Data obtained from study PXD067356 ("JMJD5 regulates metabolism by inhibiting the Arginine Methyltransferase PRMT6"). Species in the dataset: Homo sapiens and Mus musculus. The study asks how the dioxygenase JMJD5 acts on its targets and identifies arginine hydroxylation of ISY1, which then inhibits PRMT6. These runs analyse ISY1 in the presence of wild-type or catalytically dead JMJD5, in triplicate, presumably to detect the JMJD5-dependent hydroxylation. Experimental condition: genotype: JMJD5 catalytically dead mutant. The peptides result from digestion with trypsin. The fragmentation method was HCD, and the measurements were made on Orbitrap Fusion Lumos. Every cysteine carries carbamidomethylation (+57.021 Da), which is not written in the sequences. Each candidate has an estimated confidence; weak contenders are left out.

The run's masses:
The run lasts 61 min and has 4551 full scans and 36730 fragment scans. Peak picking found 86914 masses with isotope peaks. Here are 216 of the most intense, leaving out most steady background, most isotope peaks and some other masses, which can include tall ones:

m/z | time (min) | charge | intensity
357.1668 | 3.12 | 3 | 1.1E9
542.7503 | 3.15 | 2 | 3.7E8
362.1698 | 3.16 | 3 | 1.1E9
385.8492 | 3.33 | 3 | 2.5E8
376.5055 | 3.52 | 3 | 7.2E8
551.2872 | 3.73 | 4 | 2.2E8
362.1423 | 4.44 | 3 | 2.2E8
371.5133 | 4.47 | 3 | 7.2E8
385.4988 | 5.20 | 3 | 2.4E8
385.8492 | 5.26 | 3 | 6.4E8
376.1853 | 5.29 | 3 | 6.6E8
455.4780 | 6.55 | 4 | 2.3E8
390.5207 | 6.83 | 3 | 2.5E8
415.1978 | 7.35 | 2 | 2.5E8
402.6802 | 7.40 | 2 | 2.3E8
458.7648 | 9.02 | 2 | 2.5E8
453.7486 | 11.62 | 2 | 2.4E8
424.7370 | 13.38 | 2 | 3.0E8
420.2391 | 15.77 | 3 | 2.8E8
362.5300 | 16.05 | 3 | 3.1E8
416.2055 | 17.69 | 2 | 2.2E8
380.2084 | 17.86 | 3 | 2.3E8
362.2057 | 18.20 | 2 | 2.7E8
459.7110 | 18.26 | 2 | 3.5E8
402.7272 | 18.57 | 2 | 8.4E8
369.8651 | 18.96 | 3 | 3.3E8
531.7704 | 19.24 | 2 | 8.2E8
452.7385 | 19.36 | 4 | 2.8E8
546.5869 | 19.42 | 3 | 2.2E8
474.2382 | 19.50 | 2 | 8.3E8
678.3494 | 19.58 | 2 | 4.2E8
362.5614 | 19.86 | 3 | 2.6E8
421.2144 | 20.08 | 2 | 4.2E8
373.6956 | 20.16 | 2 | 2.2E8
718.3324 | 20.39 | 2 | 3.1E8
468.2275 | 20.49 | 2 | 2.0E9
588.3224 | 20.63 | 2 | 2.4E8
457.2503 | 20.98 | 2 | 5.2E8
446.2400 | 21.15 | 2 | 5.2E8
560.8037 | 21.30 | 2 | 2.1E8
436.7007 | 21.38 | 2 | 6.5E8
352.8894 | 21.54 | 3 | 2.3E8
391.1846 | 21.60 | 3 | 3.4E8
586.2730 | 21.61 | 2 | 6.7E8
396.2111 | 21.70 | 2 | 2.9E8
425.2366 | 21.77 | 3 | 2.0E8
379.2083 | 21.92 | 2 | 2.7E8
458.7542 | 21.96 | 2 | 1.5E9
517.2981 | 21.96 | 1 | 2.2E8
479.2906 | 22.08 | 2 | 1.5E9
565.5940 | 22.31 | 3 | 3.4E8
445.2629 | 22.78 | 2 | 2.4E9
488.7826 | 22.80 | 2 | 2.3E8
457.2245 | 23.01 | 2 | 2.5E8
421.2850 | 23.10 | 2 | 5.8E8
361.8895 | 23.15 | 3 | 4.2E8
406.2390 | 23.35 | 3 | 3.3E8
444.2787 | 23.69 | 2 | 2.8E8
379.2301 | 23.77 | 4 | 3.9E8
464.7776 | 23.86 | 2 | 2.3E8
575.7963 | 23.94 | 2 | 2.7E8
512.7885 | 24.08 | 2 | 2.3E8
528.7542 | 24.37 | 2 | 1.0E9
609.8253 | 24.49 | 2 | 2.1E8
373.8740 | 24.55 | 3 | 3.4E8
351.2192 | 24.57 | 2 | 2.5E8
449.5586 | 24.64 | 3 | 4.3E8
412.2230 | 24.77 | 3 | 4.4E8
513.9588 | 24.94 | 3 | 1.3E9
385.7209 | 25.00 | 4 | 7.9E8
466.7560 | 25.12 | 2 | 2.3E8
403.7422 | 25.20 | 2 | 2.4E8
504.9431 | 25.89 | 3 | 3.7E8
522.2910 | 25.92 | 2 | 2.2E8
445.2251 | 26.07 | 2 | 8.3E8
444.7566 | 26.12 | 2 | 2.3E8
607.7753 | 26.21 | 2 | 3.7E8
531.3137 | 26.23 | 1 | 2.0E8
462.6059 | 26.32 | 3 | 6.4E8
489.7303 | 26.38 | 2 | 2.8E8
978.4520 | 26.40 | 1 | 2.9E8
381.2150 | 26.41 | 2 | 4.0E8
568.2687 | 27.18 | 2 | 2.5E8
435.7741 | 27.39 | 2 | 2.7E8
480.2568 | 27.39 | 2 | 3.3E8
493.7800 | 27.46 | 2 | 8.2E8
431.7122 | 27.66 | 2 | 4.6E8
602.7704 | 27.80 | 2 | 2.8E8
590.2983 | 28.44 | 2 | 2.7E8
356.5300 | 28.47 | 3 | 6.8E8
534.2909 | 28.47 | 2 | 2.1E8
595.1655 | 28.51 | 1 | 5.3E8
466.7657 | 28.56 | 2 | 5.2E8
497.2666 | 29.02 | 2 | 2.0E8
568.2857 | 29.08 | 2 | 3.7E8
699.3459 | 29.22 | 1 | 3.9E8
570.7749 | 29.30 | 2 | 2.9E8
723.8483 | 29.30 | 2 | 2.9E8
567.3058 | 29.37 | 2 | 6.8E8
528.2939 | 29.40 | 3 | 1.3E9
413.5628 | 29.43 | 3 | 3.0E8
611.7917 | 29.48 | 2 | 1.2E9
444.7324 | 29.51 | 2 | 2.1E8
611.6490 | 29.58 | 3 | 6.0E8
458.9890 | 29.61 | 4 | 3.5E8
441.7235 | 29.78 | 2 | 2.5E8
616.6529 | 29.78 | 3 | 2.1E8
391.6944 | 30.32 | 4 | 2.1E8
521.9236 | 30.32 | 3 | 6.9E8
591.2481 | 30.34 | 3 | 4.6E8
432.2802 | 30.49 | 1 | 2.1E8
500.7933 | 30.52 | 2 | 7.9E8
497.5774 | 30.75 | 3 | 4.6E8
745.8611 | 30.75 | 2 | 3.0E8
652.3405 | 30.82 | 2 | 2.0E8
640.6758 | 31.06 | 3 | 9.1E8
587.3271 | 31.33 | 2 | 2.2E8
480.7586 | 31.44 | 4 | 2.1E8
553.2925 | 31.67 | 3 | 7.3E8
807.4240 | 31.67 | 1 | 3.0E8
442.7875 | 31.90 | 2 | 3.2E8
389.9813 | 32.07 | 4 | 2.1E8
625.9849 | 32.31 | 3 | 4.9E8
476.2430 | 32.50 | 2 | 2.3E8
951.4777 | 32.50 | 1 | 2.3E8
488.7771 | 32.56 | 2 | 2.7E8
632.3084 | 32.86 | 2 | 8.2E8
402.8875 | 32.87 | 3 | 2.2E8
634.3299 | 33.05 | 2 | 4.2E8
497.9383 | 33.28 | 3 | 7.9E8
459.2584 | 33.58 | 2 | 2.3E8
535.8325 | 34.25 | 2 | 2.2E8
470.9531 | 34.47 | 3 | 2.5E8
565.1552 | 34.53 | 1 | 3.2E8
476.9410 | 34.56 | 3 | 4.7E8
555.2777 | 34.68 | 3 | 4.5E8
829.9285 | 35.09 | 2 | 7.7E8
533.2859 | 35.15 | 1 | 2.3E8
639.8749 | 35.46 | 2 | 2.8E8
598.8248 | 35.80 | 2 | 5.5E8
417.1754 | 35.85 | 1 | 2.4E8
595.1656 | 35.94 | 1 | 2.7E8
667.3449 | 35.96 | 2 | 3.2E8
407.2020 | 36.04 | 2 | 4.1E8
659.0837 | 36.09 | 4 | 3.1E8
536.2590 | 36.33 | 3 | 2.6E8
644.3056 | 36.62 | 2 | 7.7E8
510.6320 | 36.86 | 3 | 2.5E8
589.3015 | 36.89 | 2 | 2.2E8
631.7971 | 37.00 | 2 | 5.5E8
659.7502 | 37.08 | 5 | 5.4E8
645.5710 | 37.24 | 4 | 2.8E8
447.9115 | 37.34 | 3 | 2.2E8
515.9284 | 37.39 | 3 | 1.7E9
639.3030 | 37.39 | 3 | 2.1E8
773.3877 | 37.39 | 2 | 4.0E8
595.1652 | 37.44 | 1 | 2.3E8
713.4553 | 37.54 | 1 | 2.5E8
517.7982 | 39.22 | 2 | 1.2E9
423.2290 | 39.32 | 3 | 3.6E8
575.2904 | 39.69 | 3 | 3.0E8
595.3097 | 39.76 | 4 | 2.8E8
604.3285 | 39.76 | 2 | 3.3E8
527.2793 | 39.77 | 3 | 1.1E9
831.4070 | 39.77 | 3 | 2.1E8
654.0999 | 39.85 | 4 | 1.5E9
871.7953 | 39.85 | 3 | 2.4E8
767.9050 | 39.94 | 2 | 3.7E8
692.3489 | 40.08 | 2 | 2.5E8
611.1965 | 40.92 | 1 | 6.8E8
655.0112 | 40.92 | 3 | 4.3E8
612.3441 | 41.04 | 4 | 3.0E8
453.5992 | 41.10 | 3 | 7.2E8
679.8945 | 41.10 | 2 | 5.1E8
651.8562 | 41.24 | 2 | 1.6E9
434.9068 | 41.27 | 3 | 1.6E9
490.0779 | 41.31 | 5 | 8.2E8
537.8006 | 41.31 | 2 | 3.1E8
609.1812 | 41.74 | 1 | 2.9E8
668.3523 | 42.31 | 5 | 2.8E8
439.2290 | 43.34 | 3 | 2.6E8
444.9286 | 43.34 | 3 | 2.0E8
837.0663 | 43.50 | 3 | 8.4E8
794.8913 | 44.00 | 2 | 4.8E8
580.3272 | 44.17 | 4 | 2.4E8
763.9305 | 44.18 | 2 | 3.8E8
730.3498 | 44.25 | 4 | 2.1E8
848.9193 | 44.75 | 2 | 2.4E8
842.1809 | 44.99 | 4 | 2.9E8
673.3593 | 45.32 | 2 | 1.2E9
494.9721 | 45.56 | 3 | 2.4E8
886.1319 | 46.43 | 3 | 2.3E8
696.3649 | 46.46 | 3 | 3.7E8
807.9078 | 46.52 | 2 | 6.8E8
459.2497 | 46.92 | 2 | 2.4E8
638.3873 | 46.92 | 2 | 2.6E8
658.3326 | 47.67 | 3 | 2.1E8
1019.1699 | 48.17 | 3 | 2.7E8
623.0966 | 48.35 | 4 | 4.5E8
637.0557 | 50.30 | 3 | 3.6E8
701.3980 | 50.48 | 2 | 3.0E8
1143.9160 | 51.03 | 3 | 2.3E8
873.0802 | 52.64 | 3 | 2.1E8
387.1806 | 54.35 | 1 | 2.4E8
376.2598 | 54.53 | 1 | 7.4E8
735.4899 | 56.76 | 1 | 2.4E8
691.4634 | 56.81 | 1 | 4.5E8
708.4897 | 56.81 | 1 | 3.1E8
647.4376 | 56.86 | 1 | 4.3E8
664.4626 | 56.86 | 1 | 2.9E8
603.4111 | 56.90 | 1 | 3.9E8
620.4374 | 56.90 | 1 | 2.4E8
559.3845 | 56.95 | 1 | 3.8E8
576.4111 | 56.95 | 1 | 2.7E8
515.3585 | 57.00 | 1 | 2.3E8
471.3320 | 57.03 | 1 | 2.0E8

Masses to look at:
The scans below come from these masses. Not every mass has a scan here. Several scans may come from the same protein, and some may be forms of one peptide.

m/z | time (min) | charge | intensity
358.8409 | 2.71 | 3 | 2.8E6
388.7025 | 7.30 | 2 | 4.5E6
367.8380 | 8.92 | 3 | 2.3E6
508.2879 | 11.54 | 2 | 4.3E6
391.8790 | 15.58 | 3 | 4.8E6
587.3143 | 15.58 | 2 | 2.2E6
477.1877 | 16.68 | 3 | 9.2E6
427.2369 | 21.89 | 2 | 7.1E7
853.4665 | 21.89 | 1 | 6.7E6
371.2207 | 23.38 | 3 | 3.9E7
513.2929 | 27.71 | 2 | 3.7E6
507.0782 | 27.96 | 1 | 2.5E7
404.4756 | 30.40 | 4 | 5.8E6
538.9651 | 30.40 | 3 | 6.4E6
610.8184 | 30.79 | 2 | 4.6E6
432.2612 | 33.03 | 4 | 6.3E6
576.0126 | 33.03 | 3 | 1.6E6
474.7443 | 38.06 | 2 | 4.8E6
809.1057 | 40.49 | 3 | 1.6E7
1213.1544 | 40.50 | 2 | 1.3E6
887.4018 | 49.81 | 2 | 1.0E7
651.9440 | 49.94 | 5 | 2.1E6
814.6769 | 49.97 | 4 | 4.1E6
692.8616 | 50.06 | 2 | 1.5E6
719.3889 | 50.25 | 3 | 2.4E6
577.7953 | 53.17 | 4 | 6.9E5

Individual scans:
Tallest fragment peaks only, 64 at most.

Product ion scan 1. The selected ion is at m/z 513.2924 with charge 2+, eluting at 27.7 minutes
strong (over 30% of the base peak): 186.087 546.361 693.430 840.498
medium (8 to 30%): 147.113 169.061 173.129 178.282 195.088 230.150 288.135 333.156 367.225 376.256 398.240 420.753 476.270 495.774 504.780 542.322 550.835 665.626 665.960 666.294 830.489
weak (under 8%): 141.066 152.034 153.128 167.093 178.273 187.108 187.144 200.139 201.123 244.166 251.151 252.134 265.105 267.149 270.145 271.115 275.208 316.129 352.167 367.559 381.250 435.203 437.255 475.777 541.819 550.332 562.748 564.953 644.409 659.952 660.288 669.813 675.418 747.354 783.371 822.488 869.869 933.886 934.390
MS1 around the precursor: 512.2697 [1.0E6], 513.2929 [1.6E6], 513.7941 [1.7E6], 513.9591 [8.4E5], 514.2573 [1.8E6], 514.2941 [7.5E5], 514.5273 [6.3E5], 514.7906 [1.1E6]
Matched peaks: no ion series assigned
Best candidate: none found

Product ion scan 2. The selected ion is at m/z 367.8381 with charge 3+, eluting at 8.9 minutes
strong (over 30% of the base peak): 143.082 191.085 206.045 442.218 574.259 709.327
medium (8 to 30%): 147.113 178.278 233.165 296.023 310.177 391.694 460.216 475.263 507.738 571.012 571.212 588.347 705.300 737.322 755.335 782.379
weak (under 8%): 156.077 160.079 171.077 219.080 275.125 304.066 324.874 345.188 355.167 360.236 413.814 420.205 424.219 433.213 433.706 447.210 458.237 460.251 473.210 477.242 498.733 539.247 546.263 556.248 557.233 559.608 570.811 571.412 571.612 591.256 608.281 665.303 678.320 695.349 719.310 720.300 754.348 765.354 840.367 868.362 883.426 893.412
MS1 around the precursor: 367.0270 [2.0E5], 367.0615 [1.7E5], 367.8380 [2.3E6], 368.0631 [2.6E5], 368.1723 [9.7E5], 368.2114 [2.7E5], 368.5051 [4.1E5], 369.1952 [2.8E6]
Matched peaks: 147.11: y1 +K, 310.18: y2 +Y, 424.22: y3 +N, 539.25: y4 +D, 695.35: y5 +R, 782.38: y6 +S, 391.69: y6^2+, 883.43: y7 +T, 442.22: y7^2+, 507.74: y8^2+ +M, 219.08: b2 +SM, 678.32: y5-NH3, 765.35: y6-NH3, 433.21: y7-H2O^2+, 433.71: y7-NH3^2+, 498.73: y8-H2O^2+, 191.09: a2, 345.19: internal-TSR, 460.22: internal-TSRD, 473.21: internal-SRDN
Best candidate: SMTSRDNYK
Confidence: 99%
Protein: RNA demethylase ALKBH5 (ALKBH5, Q6P6C2)

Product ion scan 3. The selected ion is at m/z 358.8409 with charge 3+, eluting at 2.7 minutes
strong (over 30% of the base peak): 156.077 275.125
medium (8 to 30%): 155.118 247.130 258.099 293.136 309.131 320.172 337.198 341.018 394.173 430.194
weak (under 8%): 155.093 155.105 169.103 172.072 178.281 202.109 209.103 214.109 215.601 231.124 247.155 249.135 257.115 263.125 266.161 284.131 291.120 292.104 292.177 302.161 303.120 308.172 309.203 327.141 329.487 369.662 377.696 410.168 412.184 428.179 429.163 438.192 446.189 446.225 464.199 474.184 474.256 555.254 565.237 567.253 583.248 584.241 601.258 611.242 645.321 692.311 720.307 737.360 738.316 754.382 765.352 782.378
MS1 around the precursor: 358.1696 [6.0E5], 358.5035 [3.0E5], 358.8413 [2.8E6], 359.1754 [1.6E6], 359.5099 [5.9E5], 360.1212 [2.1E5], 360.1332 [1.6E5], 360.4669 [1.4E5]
Matched peaks: no ion series assigned
Best candidate: no peptide assigned

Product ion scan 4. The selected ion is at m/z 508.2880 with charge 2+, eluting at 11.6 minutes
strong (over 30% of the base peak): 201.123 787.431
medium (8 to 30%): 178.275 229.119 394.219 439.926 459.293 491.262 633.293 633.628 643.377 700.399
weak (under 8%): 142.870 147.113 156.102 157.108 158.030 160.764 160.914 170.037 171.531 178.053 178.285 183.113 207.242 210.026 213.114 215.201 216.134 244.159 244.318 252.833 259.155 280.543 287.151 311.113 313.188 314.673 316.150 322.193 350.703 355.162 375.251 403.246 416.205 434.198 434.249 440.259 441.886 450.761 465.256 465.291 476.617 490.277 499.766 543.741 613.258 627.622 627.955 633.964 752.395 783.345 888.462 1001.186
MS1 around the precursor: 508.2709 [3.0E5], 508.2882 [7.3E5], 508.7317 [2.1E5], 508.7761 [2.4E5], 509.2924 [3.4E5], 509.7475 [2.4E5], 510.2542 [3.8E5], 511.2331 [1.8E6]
Matched peaks: no ion series assigned
Best candidate: not identified

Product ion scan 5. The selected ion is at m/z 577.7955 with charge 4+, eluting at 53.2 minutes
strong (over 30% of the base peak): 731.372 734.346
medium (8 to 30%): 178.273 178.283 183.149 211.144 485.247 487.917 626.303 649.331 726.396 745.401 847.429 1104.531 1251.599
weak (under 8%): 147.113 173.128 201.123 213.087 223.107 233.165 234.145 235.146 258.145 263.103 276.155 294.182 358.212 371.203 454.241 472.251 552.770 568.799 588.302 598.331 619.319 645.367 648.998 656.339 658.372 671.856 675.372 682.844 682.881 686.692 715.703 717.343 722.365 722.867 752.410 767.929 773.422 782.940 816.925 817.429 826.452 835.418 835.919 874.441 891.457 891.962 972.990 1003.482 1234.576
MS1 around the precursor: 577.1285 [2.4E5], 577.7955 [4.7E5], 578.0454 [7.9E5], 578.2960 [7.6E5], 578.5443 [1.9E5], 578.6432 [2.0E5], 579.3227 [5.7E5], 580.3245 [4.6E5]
Matched peaks: 147.11: y1 +K, 234.15: y2 +S, 371.20: y3 +H, 485.25: y4 +N, 598.33: y5 +L, 745.40: y6 +F, 874.44: y7 +E, 1003.48: y8 +E, 1104.53: y9 +T, 552.77: y9^2+, 1251.60: y10 +F, 626.30: y10^2+, 682.84: y11^2+ +I, 731.37: y12^2+ +P, 487.92: y12^3+, 472.25: b4, 619.32: b5 +F, 734.35: b6 +D, 847.43: b7 +I, 1234.58: y10-NH3, 722.37: y12-H2O^2+, 454.24: b4-H2O, 183.15: internal-IP-CO, 211.14: internal-IP, 263.10: internal-FD, 358.21: internal-PIF, 588.30: internal-PIFTE, 717.34: internal-PIFTEE, 722.87: y12-H2O^2+ 13C
Best candidate: ERSVFDIPIFTEEFLNHSK
Confidence: 99%
Protein: High mobility group protein 20A (HMG20A, Q9NP66)

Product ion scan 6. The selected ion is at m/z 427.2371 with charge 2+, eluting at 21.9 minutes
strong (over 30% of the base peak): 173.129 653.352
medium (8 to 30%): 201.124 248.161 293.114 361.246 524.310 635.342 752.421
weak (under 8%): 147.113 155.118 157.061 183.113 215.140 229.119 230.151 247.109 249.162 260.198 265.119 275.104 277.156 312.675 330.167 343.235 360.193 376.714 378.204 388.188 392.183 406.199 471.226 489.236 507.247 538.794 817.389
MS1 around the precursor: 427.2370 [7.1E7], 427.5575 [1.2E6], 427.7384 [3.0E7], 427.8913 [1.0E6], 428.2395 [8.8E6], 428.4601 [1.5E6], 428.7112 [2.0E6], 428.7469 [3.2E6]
Matched peaks: 147.11: y1 +K, 248.16: y2 +T, 361.25: y3 +I, 524.31: y4 +Y, 653.35: y5 +E, 752.42: y6 +V, 376.71: y6^2+, 201.12: b2 +TV, 330.17: b3 +E, 230.15: y2-H2O, 343.24: y3-H2O, 635.34: y5-H2O, 183.11: b2-H2O, 173.13: a2, 215.14: internal-IT, 229.12: internal-VE, 249.16: internal-YI-CO, 265.12: internal-EY-CO, 275.10: internal-EY-H2O, 277.16: internal-YI, 293.11: internal-EY, 360.19: internal-YIT-H2O, 378.20: internal-YIT, 388.19: internal-EYI-H2O, 392.18: internal-VEY, 406.20: internal-EYI, 507.25: internal-EYIT
Best candidate: TVEYITK
Confidence: 99%
Protein: MLX-interacting protein (MLXIP, Q9HAP2)

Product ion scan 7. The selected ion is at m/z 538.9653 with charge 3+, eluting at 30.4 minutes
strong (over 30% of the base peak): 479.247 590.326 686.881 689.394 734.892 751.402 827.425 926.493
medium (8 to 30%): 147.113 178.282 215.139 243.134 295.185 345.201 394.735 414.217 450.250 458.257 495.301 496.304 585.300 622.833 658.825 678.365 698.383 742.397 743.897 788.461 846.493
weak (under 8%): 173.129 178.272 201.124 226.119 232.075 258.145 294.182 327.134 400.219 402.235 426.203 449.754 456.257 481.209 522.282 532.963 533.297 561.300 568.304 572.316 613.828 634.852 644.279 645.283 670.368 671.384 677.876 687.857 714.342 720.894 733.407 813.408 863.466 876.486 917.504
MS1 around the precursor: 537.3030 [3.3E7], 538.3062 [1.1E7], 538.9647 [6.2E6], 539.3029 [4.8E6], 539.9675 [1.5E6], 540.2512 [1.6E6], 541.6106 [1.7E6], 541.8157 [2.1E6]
Matched peaks: 147.11: y1 +K, 590.33: y5, 689.39: y6 +V, 345.20: y6^2+, 788.46: y7 +V, 394.74: y7^2+, 917.50: y8 +E, 686.88: y12^2+, 458.26: y12^3+, 751.40: y13^2+ +E, 243.13: b2 +IE, 698.38: b6, 827.43: b7 +E, 414.22: b7^2+, 926.49: b8 +V, 634.85: b11^2+ +VSR, 670.37: b12^2+ +A, 734.89: b13^2+ +E, 258.15: y2-H2O, 572.32: y5-H2O, 671.38: y6-H2O, 450.25: y8-H2O^2+, 677.88: y12-H2O^2+, 678.37: y12-NH3^2+, 742.40: y13-H2O^2+, 215.14: a2, 532.96: p-H2O^3+, 456.26: internal-ARID, 533.30: p-H2O^3+ 13C
Best candidate: IEARIDEVVSRAEK
Confidence: 99%
Protein: RNA demethylase ALKBH5 (ALKBH5, Q6P6C2)

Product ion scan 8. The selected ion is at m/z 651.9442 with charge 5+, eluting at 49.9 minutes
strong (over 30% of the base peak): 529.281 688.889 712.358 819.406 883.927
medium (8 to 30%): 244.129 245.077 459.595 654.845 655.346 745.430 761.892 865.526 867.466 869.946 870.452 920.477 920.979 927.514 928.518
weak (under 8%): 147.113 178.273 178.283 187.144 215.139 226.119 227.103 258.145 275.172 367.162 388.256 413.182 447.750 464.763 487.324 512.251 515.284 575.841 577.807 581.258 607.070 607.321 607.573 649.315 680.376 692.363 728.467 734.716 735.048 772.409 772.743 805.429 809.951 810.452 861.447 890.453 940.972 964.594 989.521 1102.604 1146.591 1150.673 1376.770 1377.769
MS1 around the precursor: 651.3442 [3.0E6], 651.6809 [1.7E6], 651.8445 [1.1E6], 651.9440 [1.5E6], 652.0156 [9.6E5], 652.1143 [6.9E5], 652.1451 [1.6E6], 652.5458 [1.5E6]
Matched peaks: 147.11: y1 +K, 275.17: y2 +Q, 388.26: y3 +I, 487.32: y4 +V, 728.47: y6 +QL, 865.53: y7 +H, 964.59: y8 +V, 1150.67: y9 +W, 575.84: y9^2+, 1376.77: y11 +PE, 688.89: y11^2+, 459.60: y11^3+, 745.43: y12^2+ +I, 809.95: y13^2+ +E, 867.47: y14^2+ +D, 447.75: b8^2+, 529.28: b9^2+ +Y, 577.81: b10^2+ +P, 654.85: b12^2+ +PG, 712.36: b13^2+ +D, 761.89: b14^2+ +V, 819.41: b15^2+ +D, 883.93: b16^2+ +E, 258.15: y2-NH3, 680.38: y11-NH3^2+, 227.10: internal-PE, 245.08: internal-DE, 367.16: internal-PPGD, 413.18: internal-PEW, 512.25: internal-PEWV, 581.26: internal-PPGDVD, 649.32: internal-PEWVH, 655.35: b12^2+ 13C, 810.45: y13^2+ 13C, 1377.77: y11 13C
Best candidate: RGPGQERLYPPGDVDEIPEWVHQLVIQK
Confidence: 99%
Protein: RNA demethylase ALKBH5 (ALKBH5, Q6P6C2)

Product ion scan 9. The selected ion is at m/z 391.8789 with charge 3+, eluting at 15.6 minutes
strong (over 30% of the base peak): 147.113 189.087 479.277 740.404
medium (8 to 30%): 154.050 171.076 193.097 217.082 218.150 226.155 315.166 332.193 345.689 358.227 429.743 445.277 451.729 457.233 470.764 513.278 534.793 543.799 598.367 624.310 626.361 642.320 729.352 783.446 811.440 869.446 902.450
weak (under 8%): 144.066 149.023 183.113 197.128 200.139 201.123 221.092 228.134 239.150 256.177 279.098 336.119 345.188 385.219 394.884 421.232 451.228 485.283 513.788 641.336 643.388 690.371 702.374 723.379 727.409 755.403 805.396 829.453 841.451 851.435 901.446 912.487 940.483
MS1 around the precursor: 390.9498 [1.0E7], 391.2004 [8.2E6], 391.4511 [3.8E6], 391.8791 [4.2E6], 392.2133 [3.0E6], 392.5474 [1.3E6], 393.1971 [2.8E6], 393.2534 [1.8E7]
Matched peaks: 147.11: y1 +K, 218.15: y2 +A, 332.19: y3 +N, 445.28: y4 +I, 702.37: y6 +EQ, 429.74: y7^2+ +R, 479.28: y8^2+ +V, 543.80: y9^2+ +E, 217.08: b2 +SE, 729.35: b6, 200.14: y2-H2O, 201.12: y2-NH3, 315.17: y3-NH3, 841.45: y7-NH3, 421.23: y7-NH3^2+, 470.76: y8-NH3^2+, 534.79: y9-H2O^2+, 189.09: a2, 228.13: internal-IN, 256.18: internal-VR, 385.22: internal-EVR, 513.28: internal-VREQ
Best candidate: SEVREQINAK
Confidence: 99%
Protein: RuvB-like 2 (RUVBL2, Q9Y230)

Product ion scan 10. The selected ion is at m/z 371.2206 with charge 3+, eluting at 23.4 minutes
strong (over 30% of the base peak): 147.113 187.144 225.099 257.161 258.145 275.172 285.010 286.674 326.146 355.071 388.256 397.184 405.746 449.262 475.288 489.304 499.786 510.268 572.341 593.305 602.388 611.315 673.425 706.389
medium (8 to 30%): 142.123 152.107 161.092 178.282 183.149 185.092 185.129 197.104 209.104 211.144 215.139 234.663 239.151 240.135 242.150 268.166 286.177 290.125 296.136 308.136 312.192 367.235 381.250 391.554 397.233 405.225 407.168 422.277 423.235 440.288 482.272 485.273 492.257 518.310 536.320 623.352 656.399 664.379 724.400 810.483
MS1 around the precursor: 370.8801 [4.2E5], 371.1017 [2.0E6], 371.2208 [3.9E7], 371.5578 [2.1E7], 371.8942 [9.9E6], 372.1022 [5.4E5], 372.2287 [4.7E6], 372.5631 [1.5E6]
Matched peaks: 147.11: y1 +K, 275.17: y2 +Q, 388.26: y3 +L, 489.30: y4 +T, 602.39: y5 +I, 673.43: y6 +A, 810.48: y7 +H, 405.75: y7^2+, 449.26: y8^2+ +S, 499.79: y9^2+ +T, 215.14: b2 +LT, 510.27: b5 +SHA, 623.35: b6 +I, 724.40: b7 +T, 257.16: y2-H2O, 258.15: y2-NH3, 656.40: y6-NH3, 397.23: y7-NH3^2+, 492.26: b5-H2O, 706.39: b7-H2O, 187.14: a2, 482.27: a5, 185.13: internal-AI, 197.10: internal-SH-CO, 209.10: internal-HA, 225.10: internal-SH, 242.15: internal-LQ, 268.17: internal-AIT-H2O, 286.18: internal-AIT, 296.14: internal-SHA, 308.14: internal-TSH-H2O, 326.15: internal-TSH, 397.18: internal-TSHA, 423.24: internal-HAIT
Best candidate: LTSHAITLQK
Confidence: 99%
Protein: MLX-interacting protein (MLXIP, Q9HAP2)

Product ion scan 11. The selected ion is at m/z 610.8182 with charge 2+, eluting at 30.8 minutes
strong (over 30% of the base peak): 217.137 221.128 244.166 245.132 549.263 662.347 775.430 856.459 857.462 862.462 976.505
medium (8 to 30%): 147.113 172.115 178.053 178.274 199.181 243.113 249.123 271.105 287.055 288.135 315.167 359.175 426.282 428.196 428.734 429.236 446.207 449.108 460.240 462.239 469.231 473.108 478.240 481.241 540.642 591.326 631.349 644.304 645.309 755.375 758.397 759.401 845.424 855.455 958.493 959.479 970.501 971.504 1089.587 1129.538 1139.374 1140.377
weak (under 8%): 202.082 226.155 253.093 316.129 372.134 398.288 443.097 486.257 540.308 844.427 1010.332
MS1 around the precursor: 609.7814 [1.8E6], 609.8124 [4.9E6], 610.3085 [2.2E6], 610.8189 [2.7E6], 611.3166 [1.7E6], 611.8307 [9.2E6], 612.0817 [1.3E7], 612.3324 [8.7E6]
Matched peaks: 147.11: y1 +K, 549.26: y5, 662.35: y6 +I, 775.43: y7 +L, 862.46: y8 +S, 976.51: y9 +N, 1089.59: y10 +L, 245.13: b2 +ML, 359.18: b3 +N, 446.21: b4 +S, 759.40: b7 +LIS, 758.40: y7-NH3, 958.49: y9-H2O, 959.48: y9-NH3, 428.20: b4-H2O, 217.14: a2, 202.08: internal-NS, 315.17: internal-LNS
Best candidate: MLNSLISNNSK
Confidence: 99%
Protein: MLX-interacting protein (MLXIP, Q9HAP2)

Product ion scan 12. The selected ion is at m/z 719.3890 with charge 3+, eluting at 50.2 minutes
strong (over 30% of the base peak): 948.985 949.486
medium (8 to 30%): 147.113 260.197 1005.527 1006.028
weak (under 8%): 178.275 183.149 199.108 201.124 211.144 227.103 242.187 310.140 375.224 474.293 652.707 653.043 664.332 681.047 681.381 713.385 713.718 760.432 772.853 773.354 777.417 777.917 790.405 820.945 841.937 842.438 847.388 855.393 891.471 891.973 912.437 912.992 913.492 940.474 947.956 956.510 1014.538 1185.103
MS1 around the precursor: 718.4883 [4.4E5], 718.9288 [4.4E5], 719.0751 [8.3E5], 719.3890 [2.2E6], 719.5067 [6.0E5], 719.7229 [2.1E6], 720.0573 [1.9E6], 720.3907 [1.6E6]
Matched peaks: 147.11: y1 +K, 260.20: y2 +L, 375.22: y3 +D, 474.29: y4 +V, 681.05: y17^3+, 664.33: b11^2+, 777.42: b13^2+ +LL, 841.94: b14^2+ +E, 891.47: b15^2+ +V, 948.99: b16^2+ +D, 1005.53: b17^2+ +L, 242.19: y2-H2O, 940.47: b16-NH3^2+, 201.12: a2, 713.39: p-H2O^3+, 713.72: p-NH3^3+, 681.38: y17^3+ 13C, 777.92: b13^2+ 13C, 842.44: b14^2+ 13C, 891.97: b15^2+ 13C, 949.49: b16^2+ 13C, 1006.03: b17^2+ 13C
Best candidate: DIQRFFSGYGRLLEVDLK
Confidence: 90%
Protein: Serine/arginine-rich splicing factor 6 (SRSF6, Q13247)

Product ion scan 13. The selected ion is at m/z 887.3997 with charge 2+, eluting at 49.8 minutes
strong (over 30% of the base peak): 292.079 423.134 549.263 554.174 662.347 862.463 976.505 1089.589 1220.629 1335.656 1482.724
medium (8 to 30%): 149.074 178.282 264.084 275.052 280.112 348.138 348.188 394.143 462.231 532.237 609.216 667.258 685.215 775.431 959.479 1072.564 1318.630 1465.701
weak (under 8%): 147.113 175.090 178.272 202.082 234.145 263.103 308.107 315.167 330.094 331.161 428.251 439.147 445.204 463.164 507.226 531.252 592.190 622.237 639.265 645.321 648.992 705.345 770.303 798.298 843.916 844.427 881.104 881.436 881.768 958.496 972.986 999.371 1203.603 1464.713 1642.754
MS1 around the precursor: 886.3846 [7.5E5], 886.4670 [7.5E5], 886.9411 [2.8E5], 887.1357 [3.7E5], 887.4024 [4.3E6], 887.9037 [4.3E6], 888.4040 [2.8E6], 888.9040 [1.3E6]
Against scan 11, this peptide measures about 553.16 Da heavier. Shared peaks include that scan's y1, y5, y6, y7, y8, y9 and y10. Moved by the same mass: that scan's b2 to 798.30 (b6 here), b4 to 999.37 (b8 here).
Matched peaks: 147.11: y1 +K, 234.15: y2 +S, 348.19: y3 +N, 462.23: y4 +N, 549.26: y5 +S, 662.35: y6 +I, 775.43: y7 +L, 862.46: y8 +S, 976.51: y9 +N, 1089.59: y10 +L, 1220.63: y11 +M, 1335.66: y12 +D, 1482.72: y13 +F, 1642.75: y14 +C, 292.08: b2 +MC, 439.15: b3 +F, 554.17: b4 +D, 685.22: b5 +M, 798.30: b6 +L, 999.37: b8 +NS, 331.16: y3-NH3, 445.20: y4-NH3, 531.25: y5-H2O, 532.24: y5-NH3, 645.32: y6-NH3, 958.50: y9-H2O, 959.48: y9-NH3, 1072.56: y10-NH3, 1203.60: y11-NH3, 1318.63: y12-NH3, 1464.71: y13-H2O, 1465.70: y13-NH3, 264.08: a2, 770.30: a6, 202.08: internal-NS, 263.10: internal-FD, 280.11: internal-CF-CO, 308.11: internal-CF, 315.17: internal-LNS, 394.14: internal-FDM, 423.13: internal-CFD, 428.25: internal-LNSL, 507.23: internal-FDML
Best candidate: MCFDMLNSLISNNSK
Confidence: 99%
Protein: MLX-interacting protein (MLXIP, Q9HAP2)

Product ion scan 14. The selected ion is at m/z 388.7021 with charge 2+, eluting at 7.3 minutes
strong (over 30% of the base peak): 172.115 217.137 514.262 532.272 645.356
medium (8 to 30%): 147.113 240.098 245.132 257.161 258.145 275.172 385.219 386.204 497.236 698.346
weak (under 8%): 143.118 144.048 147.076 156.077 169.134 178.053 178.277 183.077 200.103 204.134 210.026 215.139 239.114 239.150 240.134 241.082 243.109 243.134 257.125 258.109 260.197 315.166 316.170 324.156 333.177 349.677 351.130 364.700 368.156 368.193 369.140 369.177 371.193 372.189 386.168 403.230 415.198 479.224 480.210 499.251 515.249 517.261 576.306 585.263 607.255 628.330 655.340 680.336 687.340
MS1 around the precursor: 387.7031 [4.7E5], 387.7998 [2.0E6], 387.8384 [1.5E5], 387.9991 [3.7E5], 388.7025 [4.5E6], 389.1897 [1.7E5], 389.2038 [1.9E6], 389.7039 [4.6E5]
Matched peaks: 147.11: y1 +K, 403.23: y4 +NAA, 532.27: y5 +E, 245.13: b2 +IM, 385.22: y4-H2O, 386.20: y4-NH3, 514.26: y5-H2O, 515.25: y5-NH3, 217.14: a2, 257.13: internal-NAA, 386.17: internal-ENAA
Best candidate: IMENAAK
Confidence: 35%
Other possibilities: LMENAAK, 35%; other, 30%
Protein: Protocadherin alpha-11 (PCDHA11, Q9Y5I1), if the peptide is right

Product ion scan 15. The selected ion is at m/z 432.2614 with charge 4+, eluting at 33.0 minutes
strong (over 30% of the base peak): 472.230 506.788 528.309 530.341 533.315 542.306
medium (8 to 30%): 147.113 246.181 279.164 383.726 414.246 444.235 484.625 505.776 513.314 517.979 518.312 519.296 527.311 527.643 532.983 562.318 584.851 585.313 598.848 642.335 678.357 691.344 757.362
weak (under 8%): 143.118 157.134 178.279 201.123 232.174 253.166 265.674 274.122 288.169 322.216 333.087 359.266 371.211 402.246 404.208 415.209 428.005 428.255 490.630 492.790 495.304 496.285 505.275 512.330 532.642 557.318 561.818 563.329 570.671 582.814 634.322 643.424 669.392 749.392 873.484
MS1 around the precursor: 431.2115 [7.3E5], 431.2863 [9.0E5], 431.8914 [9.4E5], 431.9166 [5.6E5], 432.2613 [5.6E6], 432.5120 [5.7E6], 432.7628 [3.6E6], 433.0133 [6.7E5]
Matched peaks: 147.11: y1 +K, 530.34: y4 +VRQ, 265.67: y4^2+, 643.42: y5 +I, 322.22: y5^2+, 585.31: b4, 371.21: b5^2+ +R, 506.79: b8^2+ +TLG, 542.31: b9^2+ +A, 598.85: b10^2+ +I, 484.63: b12^3+ +VR, 527.31: b13^3+ +Q, 414.25: y3-NH3, 512.33: y4-H2O, 513.31: y4-NH3, 253.17: b2-NH3, 557.32: a4, 428.01: p-NH3^4+, 472.23: internal-RWE, 428.26: p-NH3^4+ 13C, 527.64: b13^3+ 13C
Best candidate: LRWERTLGAIVRQK
Confidence: 99%
Protein: Peroxisomal multifunctional enzyme type 2 (HSD17B4, P51659)

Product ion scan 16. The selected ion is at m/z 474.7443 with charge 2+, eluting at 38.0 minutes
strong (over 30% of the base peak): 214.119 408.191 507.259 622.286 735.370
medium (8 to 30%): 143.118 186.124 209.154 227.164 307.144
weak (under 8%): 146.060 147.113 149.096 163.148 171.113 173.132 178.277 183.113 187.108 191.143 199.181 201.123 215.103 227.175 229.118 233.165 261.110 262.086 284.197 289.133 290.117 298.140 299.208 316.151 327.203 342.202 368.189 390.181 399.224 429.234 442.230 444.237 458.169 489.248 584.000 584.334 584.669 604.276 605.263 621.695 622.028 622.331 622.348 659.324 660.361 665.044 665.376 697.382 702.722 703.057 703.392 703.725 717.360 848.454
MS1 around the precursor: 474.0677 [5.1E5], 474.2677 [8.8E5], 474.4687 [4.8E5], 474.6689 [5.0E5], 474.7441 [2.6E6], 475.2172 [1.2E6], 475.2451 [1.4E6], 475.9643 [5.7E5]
Matched peaks: 147.11: y1 +K, 307.14: y2 +C, 408.19: y3 +T, 507.26: y4 +V, 622.29: y5 +D, 735.37: y6 +L, 368.19: y6^2+, 848.45: y7 +L, 214.12: b2 +[+43.0058]-GL, 327.20: b3 +L, 442.23: b4 +D, 289.13: y2-H2O, 290.12: y2-NH3, 390.18: y3-H2O, 489.25: y4-H2O, 604.28: y5-H2O, 605.26: y5-NH3, 717.36: y6-H2O, 186.12: a2, 299.21: a3, 183.11: internal-VT-H2O, 187.11: internal-DV-CO, 199.18: internal-LL-CO, 201.12: internal-VT, 215.10: internal-DV, 227.18: internal-LL, 229.12: internal-LD, 262.09: internal-TC, 298.14: internal-DVT-H2O, 316.15: internal-DVT, 342.20: internal-LLD, 429.23: internal-LDVT
Best candidate: [+43.0058]-GLLDVTCK
Confidence: 90%
Protein: S-phase kinase-associated protein 1 (SKP1, P63208)

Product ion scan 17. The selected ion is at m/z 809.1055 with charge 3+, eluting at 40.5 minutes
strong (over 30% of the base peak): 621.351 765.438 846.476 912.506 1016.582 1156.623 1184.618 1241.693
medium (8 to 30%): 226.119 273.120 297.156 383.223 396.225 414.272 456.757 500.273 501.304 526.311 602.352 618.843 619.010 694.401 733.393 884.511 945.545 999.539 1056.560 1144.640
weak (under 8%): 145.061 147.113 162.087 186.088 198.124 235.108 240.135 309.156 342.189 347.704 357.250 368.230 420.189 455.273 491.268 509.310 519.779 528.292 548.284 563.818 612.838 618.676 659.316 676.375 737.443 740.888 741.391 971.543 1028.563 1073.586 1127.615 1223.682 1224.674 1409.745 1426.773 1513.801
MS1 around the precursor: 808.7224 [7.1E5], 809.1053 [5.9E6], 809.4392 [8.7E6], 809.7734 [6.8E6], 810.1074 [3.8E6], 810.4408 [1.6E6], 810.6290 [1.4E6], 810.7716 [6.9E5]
Matched peaks: 147.11: y1 +K, 357.25: y3 +PL, 414.27: y4 +G, 501.30: y5 +S, 602.35: y6 +T, 733.39: y7 +M, 846.48: y8 +I, 945.55: y9 +V, 1016.58: y10 +A, 1144.64: y11 +Q, 1241.69: y12 +P, 621.35: y12^2+, 1426.77: y14 +GQ, 1513.80: y15 +S, 186.09: b2 +NA, 342.19: b3 +R, 455.27: b4 +I, 526.31: b5 +A, 694.40: b7 +PA, 347.70: b7^2+, 765.44: b8 +A, 383.22: b8^2+, 912.51: b9 +F, 456.76: b9^2+, 999.54: b10 +S, 500.27: b10^2+, 1056.56: b11 +G, 1184.62: b12 +Q, 740.89: b15^2+ +PQA, 1127.62: y11-NH3, 563.82: y11-H2O^2+, 1223.68: y12-H2O, 1224.67: y12-NH3, 612.84: y12-NH3^2+, 676.38: y13-H2O^2+, 491.27: b10-H2O^2+, 519.78: b11-H2O^2+, 737.44: a8, 884.51: a9, 971.54: a10, 1028.56: a11, 1156.62: a12, 145.06: internal-SG, 198.12: internal-QP-CO, 226.12: internal-QP, 235.11: internal-FS, 240.14: internal-APA, 273.12: internal-SGQ, 297.16: internal-PQA, 396.23: internal-PQAV, 420.19: internal-FSGQ, 509.31: internal-PQAVI, 741.39: b15^2+ 13C
Best candidate: NARIAPAAFSGQPQAVIMTSGPLK
Confidence: 99%
Protein: MLX-interacting protein (MLXIP, Q9HAP2)

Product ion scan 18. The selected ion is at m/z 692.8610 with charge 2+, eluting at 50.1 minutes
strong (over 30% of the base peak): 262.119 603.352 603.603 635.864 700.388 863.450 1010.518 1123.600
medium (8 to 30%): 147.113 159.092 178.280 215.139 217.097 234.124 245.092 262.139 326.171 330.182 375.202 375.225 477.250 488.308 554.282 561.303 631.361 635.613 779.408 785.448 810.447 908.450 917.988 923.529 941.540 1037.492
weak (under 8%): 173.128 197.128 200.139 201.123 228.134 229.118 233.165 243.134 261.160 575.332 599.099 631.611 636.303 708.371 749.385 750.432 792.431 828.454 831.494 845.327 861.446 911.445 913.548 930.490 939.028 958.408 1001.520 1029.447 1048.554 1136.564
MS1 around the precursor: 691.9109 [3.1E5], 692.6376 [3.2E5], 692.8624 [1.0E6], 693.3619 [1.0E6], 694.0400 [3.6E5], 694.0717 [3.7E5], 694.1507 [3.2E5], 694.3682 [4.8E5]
Matched peaks: 147.11: y1 +K, 262.14: y2 +D, 375.23: y3 +I, 488.31: y4 +L, 700.39: y6 +PD, 863.45: y7 +Y, 262.12: b2 +FN, 375.20: b3 +I, 245.09: b2-NH3, 234.12: a2, 200.14: internal-NI-CO, 201.12: internal-DL-CO, 228.13: internal-NI, 229.12: internal-DL, 233.17: internal-IF-CO, 261.16: internal-IF, 326.17: internal-PDL, 554.28: internal-PDLID
Best candidate: FNIFYPDLIDK
Confidence: 99%
Protein: Splicing factor Cactin (CACTIN, Q8WUQ7)
Probable co-eluting peptide: ELLGRTGTLVEEAFWIDK/3 at m/z 693.04, with 243.13: b2, 561.30: y4, 708.37: y5, 779.41: y6, 828.45: b8, 908.45: y7, 941.54: b9, 1037.49: y8, 1136.56: y9

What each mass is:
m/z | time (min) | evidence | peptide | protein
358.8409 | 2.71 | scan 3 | unknown | -
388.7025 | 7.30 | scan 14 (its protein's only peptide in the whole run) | IMENAAK (only a guess) | PCDHA11, if the peptide is right (rests on one peptide)
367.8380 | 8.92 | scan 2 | SMTSRDNYK | ALKBH5
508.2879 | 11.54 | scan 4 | unknown | -
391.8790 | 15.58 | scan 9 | SEVREQINAK | RUVBL2
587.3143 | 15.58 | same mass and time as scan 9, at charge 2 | SEVREQINAK | RUVBL2
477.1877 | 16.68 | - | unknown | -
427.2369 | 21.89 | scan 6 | TVEYITK | MLXIP
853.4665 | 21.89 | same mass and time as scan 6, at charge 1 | TVEYITK | MLXIP
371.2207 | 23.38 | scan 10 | LTSHAITLQK | MLXIP
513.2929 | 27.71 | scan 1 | unknown | -
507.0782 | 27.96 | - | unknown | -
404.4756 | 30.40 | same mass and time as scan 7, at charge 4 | IEARIDEVVSRAEK | ALKBH5
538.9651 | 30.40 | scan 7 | IEARIDEVVSRAEK | ALKBH5
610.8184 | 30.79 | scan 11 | MLNSLISNNSK | MLXIP
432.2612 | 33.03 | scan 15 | LRWERTLGAIVRQK | HSD17B4
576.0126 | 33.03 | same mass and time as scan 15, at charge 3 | LRWERTLGAIVRQK | HSD17B4
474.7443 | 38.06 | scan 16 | [+43.0058]-GLLDVTCK | SKP1
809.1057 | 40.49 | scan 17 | NARIAPAAFSGQPQAVIMTSGPLK | MLXIP
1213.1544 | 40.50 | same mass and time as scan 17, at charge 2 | NARIAPAAFSGQPQAVIMTSGPLK | MLXIP
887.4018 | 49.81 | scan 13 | MCFDMLNSLISNNSK | MLXIP
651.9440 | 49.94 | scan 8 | RGPGQERLYPPGDVDEIPEWVHQLVIQK | ALKBH5
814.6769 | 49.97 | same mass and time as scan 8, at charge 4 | RGPGQERLYPPGDVDEIPEWVHQLVIQK | ALKBH5
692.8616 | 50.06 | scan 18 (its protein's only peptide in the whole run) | FNIFYPDLIDK | CACTIN (rests on one peptide)
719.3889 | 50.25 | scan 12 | DIQRFFSGYGRLLEVDLK | SRSF6
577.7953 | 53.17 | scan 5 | ERSVFDIPIFTEEFLNHSK | HMG20A

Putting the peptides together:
- Scans 2, 7 and 8: 3 peptides of RNA demethylase ALKBH5 (ALKBH5, Q6P6C2). These scans cover residues 16-24, 103-116 and 148-175 of its 394 residues.
- Scans 6, 10, 11, 13 and 17: 5 peptides of MLX-interacting protein (MLXIP, Q9HAP2). These scans cover residues 572-595 and 737-768 of its 919 residues.